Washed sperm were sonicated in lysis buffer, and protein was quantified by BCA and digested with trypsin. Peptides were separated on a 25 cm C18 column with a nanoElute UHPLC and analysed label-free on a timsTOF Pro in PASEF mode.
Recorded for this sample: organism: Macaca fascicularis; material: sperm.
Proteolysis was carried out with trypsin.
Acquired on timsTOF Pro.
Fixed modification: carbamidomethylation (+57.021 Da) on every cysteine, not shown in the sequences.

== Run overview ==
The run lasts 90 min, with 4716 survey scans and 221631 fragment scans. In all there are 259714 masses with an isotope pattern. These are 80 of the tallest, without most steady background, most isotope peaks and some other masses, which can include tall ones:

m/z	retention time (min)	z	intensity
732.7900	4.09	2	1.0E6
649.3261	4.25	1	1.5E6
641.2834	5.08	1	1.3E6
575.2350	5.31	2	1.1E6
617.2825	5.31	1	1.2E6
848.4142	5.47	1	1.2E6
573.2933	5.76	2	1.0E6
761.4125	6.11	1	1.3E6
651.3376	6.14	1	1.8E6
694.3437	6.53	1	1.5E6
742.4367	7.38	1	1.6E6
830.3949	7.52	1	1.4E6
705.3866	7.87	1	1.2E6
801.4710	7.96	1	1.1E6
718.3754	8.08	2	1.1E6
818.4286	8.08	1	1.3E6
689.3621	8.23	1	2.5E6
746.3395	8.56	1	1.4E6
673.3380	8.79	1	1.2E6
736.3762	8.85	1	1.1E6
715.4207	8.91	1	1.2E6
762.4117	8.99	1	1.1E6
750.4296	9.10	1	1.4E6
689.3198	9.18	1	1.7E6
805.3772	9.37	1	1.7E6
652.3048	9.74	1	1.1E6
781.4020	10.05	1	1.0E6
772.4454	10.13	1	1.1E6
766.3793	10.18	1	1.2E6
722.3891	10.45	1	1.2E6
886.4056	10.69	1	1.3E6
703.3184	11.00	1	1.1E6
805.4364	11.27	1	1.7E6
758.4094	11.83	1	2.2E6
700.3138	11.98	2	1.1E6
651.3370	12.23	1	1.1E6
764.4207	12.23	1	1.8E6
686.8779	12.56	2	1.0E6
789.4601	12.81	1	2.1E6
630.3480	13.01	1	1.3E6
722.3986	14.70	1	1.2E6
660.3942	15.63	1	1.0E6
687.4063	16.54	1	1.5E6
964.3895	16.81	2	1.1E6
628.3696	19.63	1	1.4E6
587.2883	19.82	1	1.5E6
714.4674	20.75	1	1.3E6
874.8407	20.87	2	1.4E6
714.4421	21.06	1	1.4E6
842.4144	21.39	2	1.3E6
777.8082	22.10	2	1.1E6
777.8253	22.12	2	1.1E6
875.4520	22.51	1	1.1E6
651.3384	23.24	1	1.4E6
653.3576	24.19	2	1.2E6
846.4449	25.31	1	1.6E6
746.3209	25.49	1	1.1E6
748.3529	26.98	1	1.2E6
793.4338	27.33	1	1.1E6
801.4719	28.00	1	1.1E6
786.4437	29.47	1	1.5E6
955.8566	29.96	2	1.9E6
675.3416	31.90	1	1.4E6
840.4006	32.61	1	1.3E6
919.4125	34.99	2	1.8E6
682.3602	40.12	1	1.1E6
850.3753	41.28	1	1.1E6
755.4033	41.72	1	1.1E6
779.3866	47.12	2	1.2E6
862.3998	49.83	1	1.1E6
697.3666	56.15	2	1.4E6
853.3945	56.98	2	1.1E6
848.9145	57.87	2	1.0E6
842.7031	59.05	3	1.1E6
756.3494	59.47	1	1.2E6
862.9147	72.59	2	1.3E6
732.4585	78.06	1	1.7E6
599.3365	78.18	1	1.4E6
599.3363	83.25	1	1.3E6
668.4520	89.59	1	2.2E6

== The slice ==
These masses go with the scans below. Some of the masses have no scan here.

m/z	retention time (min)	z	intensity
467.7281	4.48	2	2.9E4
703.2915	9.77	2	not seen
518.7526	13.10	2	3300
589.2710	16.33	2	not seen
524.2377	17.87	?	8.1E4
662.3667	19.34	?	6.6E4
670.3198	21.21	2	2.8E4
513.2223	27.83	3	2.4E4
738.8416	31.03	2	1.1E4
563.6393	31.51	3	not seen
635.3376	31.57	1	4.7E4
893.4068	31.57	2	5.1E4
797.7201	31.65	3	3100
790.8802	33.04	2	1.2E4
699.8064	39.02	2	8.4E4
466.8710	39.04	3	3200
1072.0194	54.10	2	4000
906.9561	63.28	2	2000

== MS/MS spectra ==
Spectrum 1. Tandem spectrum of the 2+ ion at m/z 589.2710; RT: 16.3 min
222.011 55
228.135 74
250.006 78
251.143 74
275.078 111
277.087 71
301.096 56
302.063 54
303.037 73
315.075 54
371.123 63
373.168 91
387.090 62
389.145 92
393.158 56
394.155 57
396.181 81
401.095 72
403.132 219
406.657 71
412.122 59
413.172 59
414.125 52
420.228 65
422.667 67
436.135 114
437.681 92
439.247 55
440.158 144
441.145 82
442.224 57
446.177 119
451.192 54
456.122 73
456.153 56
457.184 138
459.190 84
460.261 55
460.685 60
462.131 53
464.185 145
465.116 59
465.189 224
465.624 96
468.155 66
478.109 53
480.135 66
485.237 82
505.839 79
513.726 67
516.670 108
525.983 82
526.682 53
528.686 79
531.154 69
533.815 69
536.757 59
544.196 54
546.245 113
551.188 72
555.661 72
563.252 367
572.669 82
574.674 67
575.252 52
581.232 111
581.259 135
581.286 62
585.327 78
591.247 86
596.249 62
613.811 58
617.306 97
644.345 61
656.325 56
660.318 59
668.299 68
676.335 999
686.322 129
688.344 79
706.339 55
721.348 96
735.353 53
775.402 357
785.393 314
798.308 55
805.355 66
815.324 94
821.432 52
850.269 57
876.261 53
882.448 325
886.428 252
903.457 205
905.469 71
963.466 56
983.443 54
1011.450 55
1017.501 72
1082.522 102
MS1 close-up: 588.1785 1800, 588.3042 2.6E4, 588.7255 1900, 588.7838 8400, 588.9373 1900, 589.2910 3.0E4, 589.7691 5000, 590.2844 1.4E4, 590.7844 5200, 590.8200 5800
ID: CNQVLVCER 99%
Ions assigned:
275.078 → b2
389.145 → VCE internal
403.132 → b3
446.177 → y3-18
464.185 → y3
563.252 → y4
676.335 → y5
775.402 → y6
886.428 → y7-17
903.457 → y7
1017.501 → y8

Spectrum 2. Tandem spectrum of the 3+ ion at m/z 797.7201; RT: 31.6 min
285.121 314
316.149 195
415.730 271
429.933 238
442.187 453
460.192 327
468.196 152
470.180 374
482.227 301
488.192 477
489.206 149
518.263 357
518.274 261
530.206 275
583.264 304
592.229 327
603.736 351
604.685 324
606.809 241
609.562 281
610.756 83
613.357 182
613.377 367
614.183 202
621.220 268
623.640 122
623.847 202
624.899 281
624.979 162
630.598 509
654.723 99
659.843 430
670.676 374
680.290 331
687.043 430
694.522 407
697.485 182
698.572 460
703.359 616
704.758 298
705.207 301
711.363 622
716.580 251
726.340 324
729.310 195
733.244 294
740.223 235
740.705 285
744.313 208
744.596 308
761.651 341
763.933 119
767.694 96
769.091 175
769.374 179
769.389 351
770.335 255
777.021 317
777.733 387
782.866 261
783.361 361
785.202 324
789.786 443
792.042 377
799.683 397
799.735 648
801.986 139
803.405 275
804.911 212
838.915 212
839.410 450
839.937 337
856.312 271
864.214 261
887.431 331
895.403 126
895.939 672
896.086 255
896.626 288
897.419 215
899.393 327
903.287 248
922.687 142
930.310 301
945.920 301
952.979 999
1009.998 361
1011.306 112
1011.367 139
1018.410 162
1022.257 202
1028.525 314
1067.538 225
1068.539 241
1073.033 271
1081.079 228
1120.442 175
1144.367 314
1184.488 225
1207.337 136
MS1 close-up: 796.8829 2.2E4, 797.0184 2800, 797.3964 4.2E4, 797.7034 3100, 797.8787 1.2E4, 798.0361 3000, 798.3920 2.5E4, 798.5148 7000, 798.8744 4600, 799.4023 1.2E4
ID: DGSLDLNAAESGVQHKPSAPQGGR 90%
Ions assigned:
470.180 → b5-18
488.192 → b5
583.264 → b6-18
659.843 → y13^2+
703.359 → y14^2+
711.363 → y21^3+
769.389 → y8
792.042 → precursor-17^3+
803.405 → y16^2+
838.915 → y17^2+
887.431 → y18-17^2+
895.403 → b18-17^2+
895.939 → y18^2+
1009.998 → y20^2+

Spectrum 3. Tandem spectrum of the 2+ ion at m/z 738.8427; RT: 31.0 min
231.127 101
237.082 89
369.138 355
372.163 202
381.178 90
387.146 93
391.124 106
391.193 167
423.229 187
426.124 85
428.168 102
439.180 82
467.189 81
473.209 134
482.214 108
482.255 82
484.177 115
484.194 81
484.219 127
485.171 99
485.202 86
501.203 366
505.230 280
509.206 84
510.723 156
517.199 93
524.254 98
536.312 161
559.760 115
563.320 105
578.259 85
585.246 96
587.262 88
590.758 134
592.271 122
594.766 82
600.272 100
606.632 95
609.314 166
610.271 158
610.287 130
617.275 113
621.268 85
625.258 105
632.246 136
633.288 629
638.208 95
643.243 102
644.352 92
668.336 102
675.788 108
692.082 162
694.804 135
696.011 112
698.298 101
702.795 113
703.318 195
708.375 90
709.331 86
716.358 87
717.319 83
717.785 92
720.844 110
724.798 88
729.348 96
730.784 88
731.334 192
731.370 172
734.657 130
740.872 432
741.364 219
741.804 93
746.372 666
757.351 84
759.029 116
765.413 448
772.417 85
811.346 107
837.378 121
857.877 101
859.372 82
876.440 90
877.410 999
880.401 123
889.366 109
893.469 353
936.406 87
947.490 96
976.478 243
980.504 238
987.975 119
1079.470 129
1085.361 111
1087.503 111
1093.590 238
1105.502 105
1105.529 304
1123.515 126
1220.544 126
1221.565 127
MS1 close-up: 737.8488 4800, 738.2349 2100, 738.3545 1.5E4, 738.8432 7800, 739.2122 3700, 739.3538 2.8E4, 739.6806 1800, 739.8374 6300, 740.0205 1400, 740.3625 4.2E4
ID: AWNEVMLQNESR 99%
Ions assigned:
372.163 → b3
391.193 → y3
473.209 → a4
484.177 → b4-17
501.203 → b4
505.230 → y4
600.272 → b5
610.287 → y10^2+
633.288 → y5
694.804 → y11-17^2+
703.318 → y11^2+
729.348 → y6-17
746.372 → y6
877.410 → y7
976.478 → y8
1087.503 → y9-18
1105.529 → y9

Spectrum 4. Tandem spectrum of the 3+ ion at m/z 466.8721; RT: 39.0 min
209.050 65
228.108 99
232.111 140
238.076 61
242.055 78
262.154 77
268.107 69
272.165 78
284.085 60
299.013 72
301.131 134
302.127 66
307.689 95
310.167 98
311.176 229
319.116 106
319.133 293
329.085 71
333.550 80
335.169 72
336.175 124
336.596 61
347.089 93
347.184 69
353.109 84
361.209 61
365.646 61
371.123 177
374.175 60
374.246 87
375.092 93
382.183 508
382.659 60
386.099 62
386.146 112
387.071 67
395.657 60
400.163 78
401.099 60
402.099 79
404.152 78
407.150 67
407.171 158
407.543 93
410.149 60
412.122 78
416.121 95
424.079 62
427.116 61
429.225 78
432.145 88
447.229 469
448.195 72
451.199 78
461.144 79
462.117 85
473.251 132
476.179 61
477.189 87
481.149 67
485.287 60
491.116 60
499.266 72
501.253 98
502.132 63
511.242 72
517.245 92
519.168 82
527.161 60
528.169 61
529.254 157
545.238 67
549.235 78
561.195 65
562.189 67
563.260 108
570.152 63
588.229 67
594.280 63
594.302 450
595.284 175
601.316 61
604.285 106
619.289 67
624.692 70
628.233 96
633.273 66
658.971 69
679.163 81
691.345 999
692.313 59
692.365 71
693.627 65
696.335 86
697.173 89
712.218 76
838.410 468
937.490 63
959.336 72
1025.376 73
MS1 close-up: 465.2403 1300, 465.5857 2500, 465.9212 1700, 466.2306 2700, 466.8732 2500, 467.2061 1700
ID: DGECVFPFHYK 98%
Ions assigned:
284.085 → b3-18
310.167 → y2
382.183 → PFH internal
407.171 → CVF internal
447.229 → y3
448.195 → FHY internal
462.117 → b4
529.254 → FPFH internal
561.195 → b5
594.302 → y4
691.345 → y5
838.410 → y6
937.490 → y7

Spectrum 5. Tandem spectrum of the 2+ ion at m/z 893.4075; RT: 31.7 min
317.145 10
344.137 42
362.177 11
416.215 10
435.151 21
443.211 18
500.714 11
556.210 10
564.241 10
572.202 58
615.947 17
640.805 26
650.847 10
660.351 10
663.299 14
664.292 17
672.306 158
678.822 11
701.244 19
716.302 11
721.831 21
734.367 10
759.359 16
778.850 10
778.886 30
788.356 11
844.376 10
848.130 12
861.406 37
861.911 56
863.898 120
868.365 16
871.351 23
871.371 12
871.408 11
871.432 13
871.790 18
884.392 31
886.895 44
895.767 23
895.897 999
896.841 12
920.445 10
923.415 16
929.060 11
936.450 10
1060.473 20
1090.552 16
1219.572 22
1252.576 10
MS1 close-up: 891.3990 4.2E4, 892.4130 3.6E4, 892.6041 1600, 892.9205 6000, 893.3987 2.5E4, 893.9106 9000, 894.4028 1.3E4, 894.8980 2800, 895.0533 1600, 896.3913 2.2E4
ID: DDIVPWHTSM[+15.9949]QVADR 60%
Ions assigned:
443.211 → b4
663.299 → y11-18^2+
672.306 → y11^2+
884.392 → precursor-18^2+
923.415 → y8
1060.473 → y9

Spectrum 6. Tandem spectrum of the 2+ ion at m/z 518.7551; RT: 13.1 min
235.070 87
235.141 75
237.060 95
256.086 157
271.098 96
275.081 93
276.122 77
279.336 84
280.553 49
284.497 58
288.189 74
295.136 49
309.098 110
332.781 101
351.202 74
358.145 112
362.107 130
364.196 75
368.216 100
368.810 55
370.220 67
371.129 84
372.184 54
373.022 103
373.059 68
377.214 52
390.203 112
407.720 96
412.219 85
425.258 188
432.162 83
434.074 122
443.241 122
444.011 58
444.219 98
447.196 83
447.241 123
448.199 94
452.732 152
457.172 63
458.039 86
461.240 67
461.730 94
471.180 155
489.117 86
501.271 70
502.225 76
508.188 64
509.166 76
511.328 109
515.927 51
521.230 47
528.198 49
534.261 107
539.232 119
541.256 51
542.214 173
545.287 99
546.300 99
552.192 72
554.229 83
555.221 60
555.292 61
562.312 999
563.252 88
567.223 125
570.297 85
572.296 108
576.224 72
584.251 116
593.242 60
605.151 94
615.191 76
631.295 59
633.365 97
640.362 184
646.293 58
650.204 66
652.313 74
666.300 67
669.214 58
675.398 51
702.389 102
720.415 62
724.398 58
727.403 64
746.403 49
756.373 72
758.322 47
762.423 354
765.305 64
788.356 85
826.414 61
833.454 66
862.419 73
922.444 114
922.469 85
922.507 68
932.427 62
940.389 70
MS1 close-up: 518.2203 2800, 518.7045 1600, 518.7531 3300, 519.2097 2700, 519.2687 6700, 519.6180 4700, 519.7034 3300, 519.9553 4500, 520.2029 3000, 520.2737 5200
ID: NCSLHHLR 98%
Ions assigned:
275.081 → b2
362.107 → b3
425.258 → y3
452.732 → y7-18^2+
457.172 → b4-18
461.730 → y7^2+
545.287 → y4-17
562.312 → y4
675.398 → y5
762.423 → y6
922.469 → y7

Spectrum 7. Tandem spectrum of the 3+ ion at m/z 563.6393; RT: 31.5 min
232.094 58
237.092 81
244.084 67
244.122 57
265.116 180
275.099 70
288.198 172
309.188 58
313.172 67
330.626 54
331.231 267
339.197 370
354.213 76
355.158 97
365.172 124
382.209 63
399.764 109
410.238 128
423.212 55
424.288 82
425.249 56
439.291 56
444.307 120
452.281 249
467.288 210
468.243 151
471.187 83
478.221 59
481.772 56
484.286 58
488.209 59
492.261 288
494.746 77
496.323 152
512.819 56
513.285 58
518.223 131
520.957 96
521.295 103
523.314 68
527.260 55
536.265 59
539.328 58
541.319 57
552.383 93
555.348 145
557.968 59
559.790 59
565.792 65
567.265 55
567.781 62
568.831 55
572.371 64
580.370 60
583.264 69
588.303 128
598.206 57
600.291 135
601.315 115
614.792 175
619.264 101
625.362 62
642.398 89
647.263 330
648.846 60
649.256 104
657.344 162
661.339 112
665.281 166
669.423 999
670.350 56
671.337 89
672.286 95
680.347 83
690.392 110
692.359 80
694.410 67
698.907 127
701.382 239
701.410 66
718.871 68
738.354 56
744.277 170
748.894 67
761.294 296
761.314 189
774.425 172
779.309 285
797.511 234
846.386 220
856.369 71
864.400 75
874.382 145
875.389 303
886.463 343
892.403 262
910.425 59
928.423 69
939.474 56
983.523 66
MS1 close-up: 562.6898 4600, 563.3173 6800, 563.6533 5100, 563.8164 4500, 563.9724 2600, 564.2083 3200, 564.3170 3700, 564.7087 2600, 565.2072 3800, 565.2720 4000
ID: EYDKENIKPQILAK 99%
Ions assigned:
265.116 → a2
275.099 → b2-18
331.231 → y3
339.197 → PQI internal
444.307 → y4
452.281 → PQIL internal
512.819 → y9^2+
518.223 → b4-18
555.348 → y5-17
557.968 → precursor-17^3+
568.831 → y10-17^2+
572.371 → y5
614.792 → b10-17^2+
647.263 → b5-18
665.281 → b5
669.423 → y6
671.337 → b11-17^2+
690.392 → y12-17^2+
698.907 → y12^2+
761.314 → b6-18
779.309 → b6
797.511 → y7
864.400 → a7
874.382 → b7-18
875.389 → b7-17
892.403 → b7

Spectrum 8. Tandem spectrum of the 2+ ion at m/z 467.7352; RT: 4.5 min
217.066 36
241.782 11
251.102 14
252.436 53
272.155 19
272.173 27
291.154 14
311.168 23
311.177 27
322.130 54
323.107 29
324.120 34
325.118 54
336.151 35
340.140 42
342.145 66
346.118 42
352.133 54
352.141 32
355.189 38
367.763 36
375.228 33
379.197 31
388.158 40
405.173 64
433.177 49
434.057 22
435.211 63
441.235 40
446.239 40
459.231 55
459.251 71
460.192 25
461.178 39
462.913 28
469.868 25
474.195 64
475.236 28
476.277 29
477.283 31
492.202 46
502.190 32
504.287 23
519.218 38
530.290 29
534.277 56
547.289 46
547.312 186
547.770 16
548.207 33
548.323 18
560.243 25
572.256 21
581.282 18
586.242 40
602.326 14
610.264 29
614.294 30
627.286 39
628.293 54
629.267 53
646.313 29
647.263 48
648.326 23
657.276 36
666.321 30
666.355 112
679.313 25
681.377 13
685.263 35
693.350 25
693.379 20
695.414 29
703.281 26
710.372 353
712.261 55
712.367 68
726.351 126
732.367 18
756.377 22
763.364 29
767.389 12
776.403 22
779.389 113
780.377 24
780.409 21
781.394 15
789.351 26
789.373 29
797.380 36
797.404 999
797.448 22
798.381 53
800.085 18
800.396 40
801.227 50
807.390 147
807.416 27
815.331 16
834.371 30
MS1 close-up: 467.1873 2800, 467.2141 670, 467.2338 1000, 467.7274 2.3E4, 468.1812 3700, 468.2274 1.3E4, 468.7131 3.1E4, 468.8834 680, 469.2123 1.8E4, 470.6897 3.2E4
ID: HSYATSIR 99%
Ions assigned:
336.151 → YAT internal
375.228 → y3
388.158 → b3
459.251 → y4-17
476.277 → y4
530.290 → y5-17
547.312 → y5
560.243 → b5
629.267 → b6-18
647.263 → b6
693.350 → y6-17
710.372 → y6
779.389 → y7-18
780.377 → y7-17
797.404 → y7

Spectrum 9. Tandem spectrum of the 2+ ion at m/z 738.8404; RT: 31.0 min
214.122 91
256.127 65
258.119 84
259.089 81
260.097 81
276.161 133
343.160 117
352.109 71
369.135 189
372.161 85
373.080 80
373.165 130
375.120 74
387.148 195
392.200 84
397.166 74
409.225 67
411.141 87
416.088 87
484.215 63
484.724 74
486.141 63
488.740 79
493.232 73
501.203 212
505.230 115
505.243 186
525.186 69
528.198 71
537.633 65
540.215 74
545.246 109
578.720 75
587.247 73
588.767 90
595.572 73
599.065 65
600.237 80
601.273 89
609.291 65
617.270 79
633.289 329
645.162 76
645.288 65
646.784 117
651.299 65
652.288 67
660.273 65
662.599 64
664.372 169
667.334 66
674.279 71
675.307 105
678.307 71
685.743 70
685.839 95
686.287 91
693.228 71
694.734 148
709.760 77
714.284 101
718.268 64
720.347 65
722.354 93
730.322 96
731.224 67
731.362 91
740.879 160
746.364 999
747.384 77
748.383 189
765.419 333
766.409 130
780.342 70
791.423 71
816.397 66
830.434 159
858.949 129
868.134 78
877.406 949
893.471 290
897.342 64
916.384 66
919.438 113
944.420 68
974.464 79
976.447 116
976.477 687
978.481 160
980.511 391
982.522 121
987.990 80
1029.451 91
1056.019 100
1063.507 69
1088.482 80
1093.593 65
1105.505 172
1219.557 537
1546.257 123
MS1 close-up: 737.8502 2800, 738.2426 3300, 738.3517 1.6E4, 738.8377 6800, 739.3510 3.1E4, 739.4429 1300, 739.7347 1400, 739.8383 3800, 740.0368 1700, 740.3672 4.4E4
The same precursor as scan 3 and at about the same time. Shared peaks include scan 3's b3, b4, y4, y5, y6, y7, y8 and y9.
ID: AWNEVMLQNESR 99%
Ions assigned:
258.119 → b2
343.160 → NEV internal
372.161 → b3
488.740 → y8^2+
501.203 → b4
505.230 → y4
601.273 → y10-18^2+
633.289 → y5
714.284 → b6-17
730.322 → precursor-17^2+
746.364 → y6
877.406 → y7
976.477 → y8
1088.482 → y9-17
1105.505 → y9
1219.557 → y10

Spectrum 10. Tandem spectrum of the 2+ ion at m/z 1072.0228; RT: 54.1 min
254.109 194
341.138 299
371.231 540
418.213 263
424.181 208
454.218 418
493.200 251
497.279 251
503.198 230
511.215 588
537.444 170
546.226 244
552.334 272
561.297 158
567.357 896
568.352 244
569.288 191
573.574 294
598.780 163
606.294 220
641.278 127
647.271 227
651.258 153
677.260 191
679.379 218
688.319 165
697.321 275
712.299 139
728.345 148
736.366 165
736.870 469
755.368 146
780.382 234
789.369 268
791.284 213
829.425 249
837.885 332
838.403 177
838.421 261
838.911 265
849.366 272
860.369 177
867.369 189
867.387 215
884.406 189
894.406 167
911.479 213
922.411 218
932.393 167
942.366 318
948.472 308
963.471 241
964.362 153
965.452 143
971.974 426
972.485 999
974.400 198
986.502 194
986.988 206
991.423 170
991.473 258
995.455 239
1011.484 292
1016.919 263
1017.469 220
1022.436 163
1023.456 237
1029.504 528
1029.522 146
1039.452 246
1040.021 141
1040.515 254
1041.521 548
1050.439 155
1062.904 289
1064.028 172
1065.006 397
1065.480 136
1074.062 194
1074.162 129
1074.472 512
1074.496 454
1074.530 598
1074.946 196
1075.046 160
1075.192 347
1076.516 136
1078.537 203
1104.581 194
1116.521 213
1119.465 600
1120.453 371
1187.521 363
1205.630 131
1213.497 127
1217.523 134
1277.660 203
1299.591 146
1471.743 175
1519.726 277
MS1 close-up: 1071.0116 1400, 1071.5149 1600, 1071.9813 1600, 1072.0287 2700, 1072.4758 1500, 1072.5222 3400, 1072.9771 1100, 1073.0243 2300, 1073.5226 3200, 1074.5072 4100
ID: YSIM[+15.9949]INEATPYNYPVPVR 90%
Ions assigned:
493.200 → b4-18
511.215 → b4
567.357 → y5
606.294 → b5-18
849.366 → b7-18
867.387 → b7
1022.436 → b9-17
1039.452 → b9
1040.021 → precursor-64^2+
1040.515 → precursor-64^2+ isotope
1104.581 → y9
1205.630 → y10
1299.591 → b11
1519.726 → y13

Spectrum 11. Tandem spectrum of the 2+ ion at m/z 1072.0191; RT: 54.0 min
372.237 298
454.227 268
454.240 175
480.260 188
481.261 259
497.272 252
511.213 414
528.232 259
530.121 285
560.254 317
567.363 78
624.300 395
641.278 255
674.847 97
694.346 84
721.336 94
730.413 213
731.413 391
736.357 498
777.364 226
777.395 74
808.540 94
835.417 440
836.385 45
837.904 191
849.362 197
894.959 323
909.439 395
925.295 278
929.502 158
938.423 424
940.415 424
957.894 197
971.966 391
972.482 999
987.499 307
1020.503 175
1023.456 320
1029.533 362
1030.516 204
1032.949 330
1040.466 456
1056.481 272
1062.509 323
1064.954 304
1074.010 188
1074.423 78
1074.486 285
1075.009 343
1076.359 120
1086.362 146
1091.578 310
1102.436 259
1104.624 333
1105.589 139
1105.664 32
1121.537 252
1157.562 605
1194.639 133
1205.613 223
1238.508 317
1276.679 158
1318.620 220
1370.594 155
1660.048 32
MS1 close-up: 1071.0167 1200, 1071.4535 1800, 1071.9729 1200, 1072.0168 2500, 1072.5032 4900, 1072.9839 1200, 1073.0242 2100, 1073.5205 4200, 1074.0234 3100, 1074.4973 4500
The same precursor as scan 10 and at about the same time. Shared peaks include that scan's b4, y5 and y10.
ID: YSIM[+15.9949]INEATPYNYPVPVR 90%
Ions assigned:
511.213 → b4
567.363 → y5
624.300 → b5
694.346 → y12-18^2+
721.336 → b6-17
730.413 → y6
849.362 → b7-18
938.423 → b8
1205.613 → y10
1276.679 → y11

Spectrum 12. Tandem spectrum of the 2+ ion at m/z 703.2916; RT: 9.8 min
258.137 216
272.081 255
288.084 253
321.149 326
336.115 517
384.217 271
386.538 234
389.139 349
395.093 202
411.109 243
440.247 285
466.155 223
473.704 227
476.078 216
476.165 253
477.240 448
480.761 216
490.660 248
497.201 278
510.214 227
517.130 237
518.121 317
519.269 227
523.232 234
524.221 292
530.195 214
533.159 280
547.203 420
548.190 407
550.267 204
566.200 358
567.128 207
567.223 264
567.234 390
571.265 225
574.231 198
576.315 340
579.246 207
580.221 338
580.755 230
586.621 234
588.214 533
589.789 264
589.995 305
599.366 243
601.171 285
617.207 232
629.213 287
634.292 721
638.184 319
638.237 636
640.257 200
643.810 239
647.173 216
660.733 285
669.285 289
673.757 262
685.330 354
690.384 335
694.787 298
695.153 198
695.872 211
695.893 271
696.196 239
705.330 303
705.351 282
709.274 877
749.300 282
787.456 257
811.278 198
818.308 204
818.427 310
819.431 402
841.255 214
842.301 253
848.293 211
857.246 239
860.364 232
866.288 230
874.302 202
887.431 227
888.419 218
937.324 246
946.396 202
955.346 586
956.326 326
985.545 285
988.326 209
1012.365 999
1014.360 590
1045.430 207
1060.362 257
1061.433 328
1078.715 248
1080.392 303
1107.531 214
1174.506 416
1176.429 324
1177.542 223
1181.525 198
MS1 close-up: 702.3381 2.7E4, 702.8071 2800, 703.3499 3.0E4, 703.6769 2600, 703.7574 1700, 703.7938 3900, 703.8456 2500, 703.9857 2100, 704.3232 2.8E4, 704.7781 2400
ID: ACIDS[-18.0106]NEDGDLSK 25%; else ACIDSNE[-18.0106]DGDLSK 15%
Ions assigned (first sequence):
473.704 → y9^2+
519.269 → y5
579.246 → y11-17^2+
634.292 → y6
694.787 → precursor-17^2+
860.364 → y8-17
946.396 → y9
1061.433 → y10
1174.506 → y11

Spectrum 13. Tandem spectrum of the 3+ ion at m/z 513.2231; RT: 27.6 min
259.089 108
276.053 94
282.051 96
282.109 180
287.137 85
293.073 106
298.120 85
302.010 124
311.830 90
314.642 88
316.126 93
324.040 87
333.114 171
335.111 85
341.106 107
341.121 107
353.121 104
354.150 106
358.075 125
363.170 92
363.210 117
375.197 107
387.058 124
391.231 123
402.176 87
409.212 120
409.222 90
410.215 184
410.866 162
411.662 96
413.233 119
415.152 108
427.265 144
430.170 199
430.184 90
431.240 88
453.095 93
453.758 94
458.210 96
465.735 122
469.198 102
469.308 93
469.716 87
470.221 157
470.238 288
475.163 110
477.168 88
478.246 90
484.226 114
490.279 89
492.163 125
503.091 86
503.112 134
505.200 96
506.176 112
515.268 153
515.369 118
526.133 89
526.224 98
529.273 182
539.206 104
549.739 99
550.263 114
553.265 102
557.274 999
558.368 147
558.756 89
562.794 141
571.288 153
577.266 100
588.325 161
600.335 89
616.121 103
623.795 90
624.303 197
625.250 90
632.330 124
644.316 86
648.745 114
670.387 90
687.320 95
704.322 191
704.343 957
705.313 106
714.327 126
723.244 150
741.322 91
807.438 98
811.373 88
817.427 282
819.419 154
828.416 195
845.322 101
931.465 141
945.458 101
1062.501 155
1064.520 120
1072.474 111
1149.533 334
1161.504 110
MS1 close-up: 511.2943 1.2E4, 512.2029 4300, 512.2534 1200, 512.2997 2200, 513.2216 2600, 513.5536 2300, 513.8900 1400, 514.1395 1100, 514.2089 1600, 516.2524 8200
ID: MCPSMNLFSHGTR 99%
Ions assigned:
375.197 → NLF internal
409.222 → y7^2+
430.170 → PSMN internal
470.238 → y4
557.274 → y5
623.795 → y11^2+
687.320 → y6-17
704.343 → y6
817.427 → y7
931.465 → y8
1062.501 → y9
1149.533 → y10

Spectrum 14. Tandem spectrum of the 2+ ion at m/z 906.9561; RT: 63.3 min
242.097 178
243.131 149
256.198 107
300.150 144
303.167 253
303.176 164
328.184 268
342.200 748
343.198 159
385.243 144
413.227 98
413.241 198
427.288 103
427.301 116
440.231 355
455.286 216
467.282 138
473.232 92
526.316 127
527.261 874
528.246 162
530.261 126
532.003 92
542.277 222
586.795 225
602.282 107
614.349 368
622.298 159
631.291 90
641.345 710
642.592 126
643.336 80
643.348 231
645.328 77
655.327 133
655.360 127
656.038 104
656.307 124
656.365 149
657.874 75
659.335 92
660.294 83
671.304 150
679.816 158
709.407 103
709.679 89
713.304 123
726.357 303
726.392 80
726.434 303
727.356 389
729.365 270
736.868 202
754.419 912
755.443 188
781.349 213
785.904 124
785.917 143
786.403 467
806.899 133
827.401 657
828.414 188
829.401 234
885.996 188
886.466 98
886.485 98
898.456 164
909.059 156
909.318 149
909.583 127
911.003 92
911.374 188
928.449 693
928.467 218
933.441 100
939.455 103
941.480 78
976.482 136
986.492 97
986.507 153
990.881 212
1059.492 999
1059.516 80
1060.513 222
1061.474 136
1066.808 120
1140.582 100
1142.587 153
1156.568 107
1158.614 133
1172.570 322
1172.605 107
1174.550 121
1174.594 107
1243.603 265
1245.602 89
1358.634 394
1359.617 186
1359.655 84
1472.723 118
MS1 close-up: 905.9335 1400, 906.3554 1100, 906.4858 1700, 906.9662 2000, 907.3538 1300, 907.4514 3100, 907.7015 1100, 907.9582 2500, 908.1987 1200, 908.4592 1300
ID: IEVIDAIMTTAQSHQR 99%
Ions assigned:
243.131 → b2
303.176 → y2
328.184 → VID internal
342.200 → b3
427.288 → a4
440.231 → y3
455.286 → b4
527.261 → y4
530.261 → y9^2+
586.795 → y10^2+
622.298 → y11^2+
641.345 → b6
655.327 → y5
671.304 → y12-17^2+
679.816 → y12^2+
726.357 → y6
726.434 → a7
727.356 → y13-18^2+
754.419 → b7
785.904 → y14^2+
827.401 → y7
898.456 → precursor-17^2+
928.467 → y8
986.507 → b9
1059.492 → y9
1140.582 → b11-18
1158.614 → b11
1172.570 → y10
1243.603 → y11
1358.634 → y12

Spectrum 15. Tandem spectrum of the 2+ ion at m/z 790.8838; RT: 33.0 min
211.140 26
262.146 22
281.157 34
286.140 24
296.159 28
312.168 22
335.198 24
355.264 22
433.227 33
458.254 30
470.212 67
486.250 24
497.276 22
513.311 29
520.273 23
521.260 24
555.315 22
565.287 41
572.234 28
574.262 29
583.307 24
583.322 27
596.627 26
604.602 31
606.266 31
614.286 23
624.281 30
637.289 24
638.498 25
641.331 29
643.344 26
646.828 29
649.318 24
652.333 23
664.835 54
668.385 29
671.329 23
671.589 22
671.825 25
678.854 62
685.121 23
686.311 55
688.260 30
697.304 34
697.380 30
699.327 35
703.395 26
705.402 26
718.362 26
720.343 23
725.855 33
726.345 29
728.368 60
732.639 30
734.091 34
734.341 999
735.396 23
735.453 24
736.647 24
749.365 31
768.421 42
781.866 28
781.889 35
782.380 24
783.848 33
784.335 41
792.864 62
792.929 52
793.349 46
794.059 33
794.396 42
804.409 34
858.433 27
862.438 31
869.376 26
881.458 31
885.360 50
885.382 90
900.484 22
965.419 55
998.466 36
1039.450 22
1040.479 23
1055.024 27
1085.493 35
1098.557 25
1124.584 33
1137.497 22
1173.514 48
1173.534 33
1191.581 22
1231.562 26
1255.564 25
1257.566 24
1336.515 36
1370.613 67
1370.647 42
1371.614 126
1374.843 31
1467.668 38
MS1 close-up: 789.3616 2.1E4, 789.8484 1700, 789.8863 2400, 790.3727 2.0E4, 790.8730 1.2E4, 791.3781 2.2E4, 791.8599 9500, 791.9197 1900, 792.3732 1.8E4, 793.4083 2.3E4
ID: IPPTSSITSCFQSR 99%
Ions assigned:
211.140 → b2
262.146 → y2
286.140 → PTS internal
296.159 → PPT internal
486.250 → PTSSI internal
565.287 → b6-18
583.307 → b6
637.289 → y11^2+
697.304 → y5
734.341 → y13^2+
781.889 → precursor-18^2+
782.380 → precursor-17^2+
784.335 → y6
885.382 → y7
998.466 → y8
1085.493 → y9
1173.534 → b11-18
1191.581 → b11
1255.564 → y11-18
1370.647 → y12
1467.668 → y13

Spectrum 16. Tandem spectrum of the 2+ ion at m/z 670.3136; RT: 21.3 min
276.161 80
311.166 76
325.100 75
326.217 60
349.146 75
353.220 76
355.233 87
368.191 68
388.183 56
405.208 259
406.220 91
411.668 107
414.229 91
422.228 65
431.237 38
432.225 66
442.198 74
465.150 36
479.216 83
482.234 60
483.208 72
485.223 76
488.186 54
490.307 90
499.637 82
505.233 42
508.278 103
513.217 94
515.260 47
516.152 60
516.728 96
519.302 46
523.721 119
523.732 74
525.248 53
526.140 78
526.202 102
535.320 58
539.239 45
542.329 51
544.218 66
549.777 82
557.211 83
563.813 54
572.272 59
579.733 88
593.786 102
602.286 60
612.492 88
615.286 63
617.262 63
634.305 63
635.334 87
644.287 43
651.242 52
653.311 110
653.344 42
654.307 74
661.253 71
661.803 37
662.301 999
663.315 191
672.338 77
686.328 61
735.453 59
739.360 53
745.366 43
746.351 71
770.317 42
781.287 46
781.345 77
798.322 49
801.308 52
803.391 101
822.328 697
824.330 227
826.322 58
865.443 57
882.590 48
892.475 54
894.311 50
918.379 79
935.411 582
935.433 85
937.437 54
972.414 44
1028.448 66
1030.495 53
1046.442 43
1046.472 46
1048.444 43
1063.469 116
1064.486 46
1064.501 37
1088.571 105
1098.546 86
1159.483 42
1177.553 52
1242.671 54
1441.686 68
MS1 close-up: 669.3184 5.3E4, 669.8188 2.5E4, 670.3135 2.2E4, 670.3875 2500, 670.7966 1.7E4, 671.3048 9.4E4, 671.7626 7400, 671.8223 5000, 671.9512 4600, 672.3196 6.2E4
ID: YLQLCPSSDTR 99%
Ions assigned:
276.161 → y2
388.183 → b3-17
405.208 → b3
411.668 → y7^2+
515.260 → LQLC internal
523.721 → y9-17^2+
644.287 → y6-18
661.803 → precursor-17^2+
662.301 → y6
822.328 → y7
918.379 → y8-17
935.411 → y8
1046.442 → b9-18
1063.469 → y9

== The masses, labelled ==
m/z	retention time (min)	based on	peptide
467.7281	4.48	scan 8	HSYATSIR
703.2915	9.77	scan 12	ACIDS[-18.0106]NEDGDLSK (only a guess)
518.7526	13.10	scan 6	NCSLHHLR
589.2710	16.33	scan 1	CNQVLVCER
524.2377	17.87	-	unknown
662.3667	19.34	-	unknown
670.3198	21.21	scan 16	YLQLCPSSDTR
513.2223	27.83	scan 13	MCPSMNLFSHGTR
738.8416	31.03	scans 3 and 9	AWNEVMLQNESR
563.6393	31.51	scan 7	EYDKENIKPQILAK
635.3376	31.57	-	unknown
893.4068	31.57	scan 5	DDIVPWHTSM[+15.9949]QVADR (uncertain)
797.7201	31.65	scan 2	DGSLDLNAAESGVQHKPSAPQGGR
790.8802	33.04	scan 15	IPPTSSITSCFQSR
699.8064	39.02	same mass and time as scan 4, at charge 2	DGECVFPFHYK
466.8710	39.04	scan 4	DGECVFPFHYK
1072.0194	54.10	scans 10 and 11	YSIM[+15.9949]INEATPYNYPVPVR
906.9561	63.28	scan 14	IEVIDAIMTTAQSHQR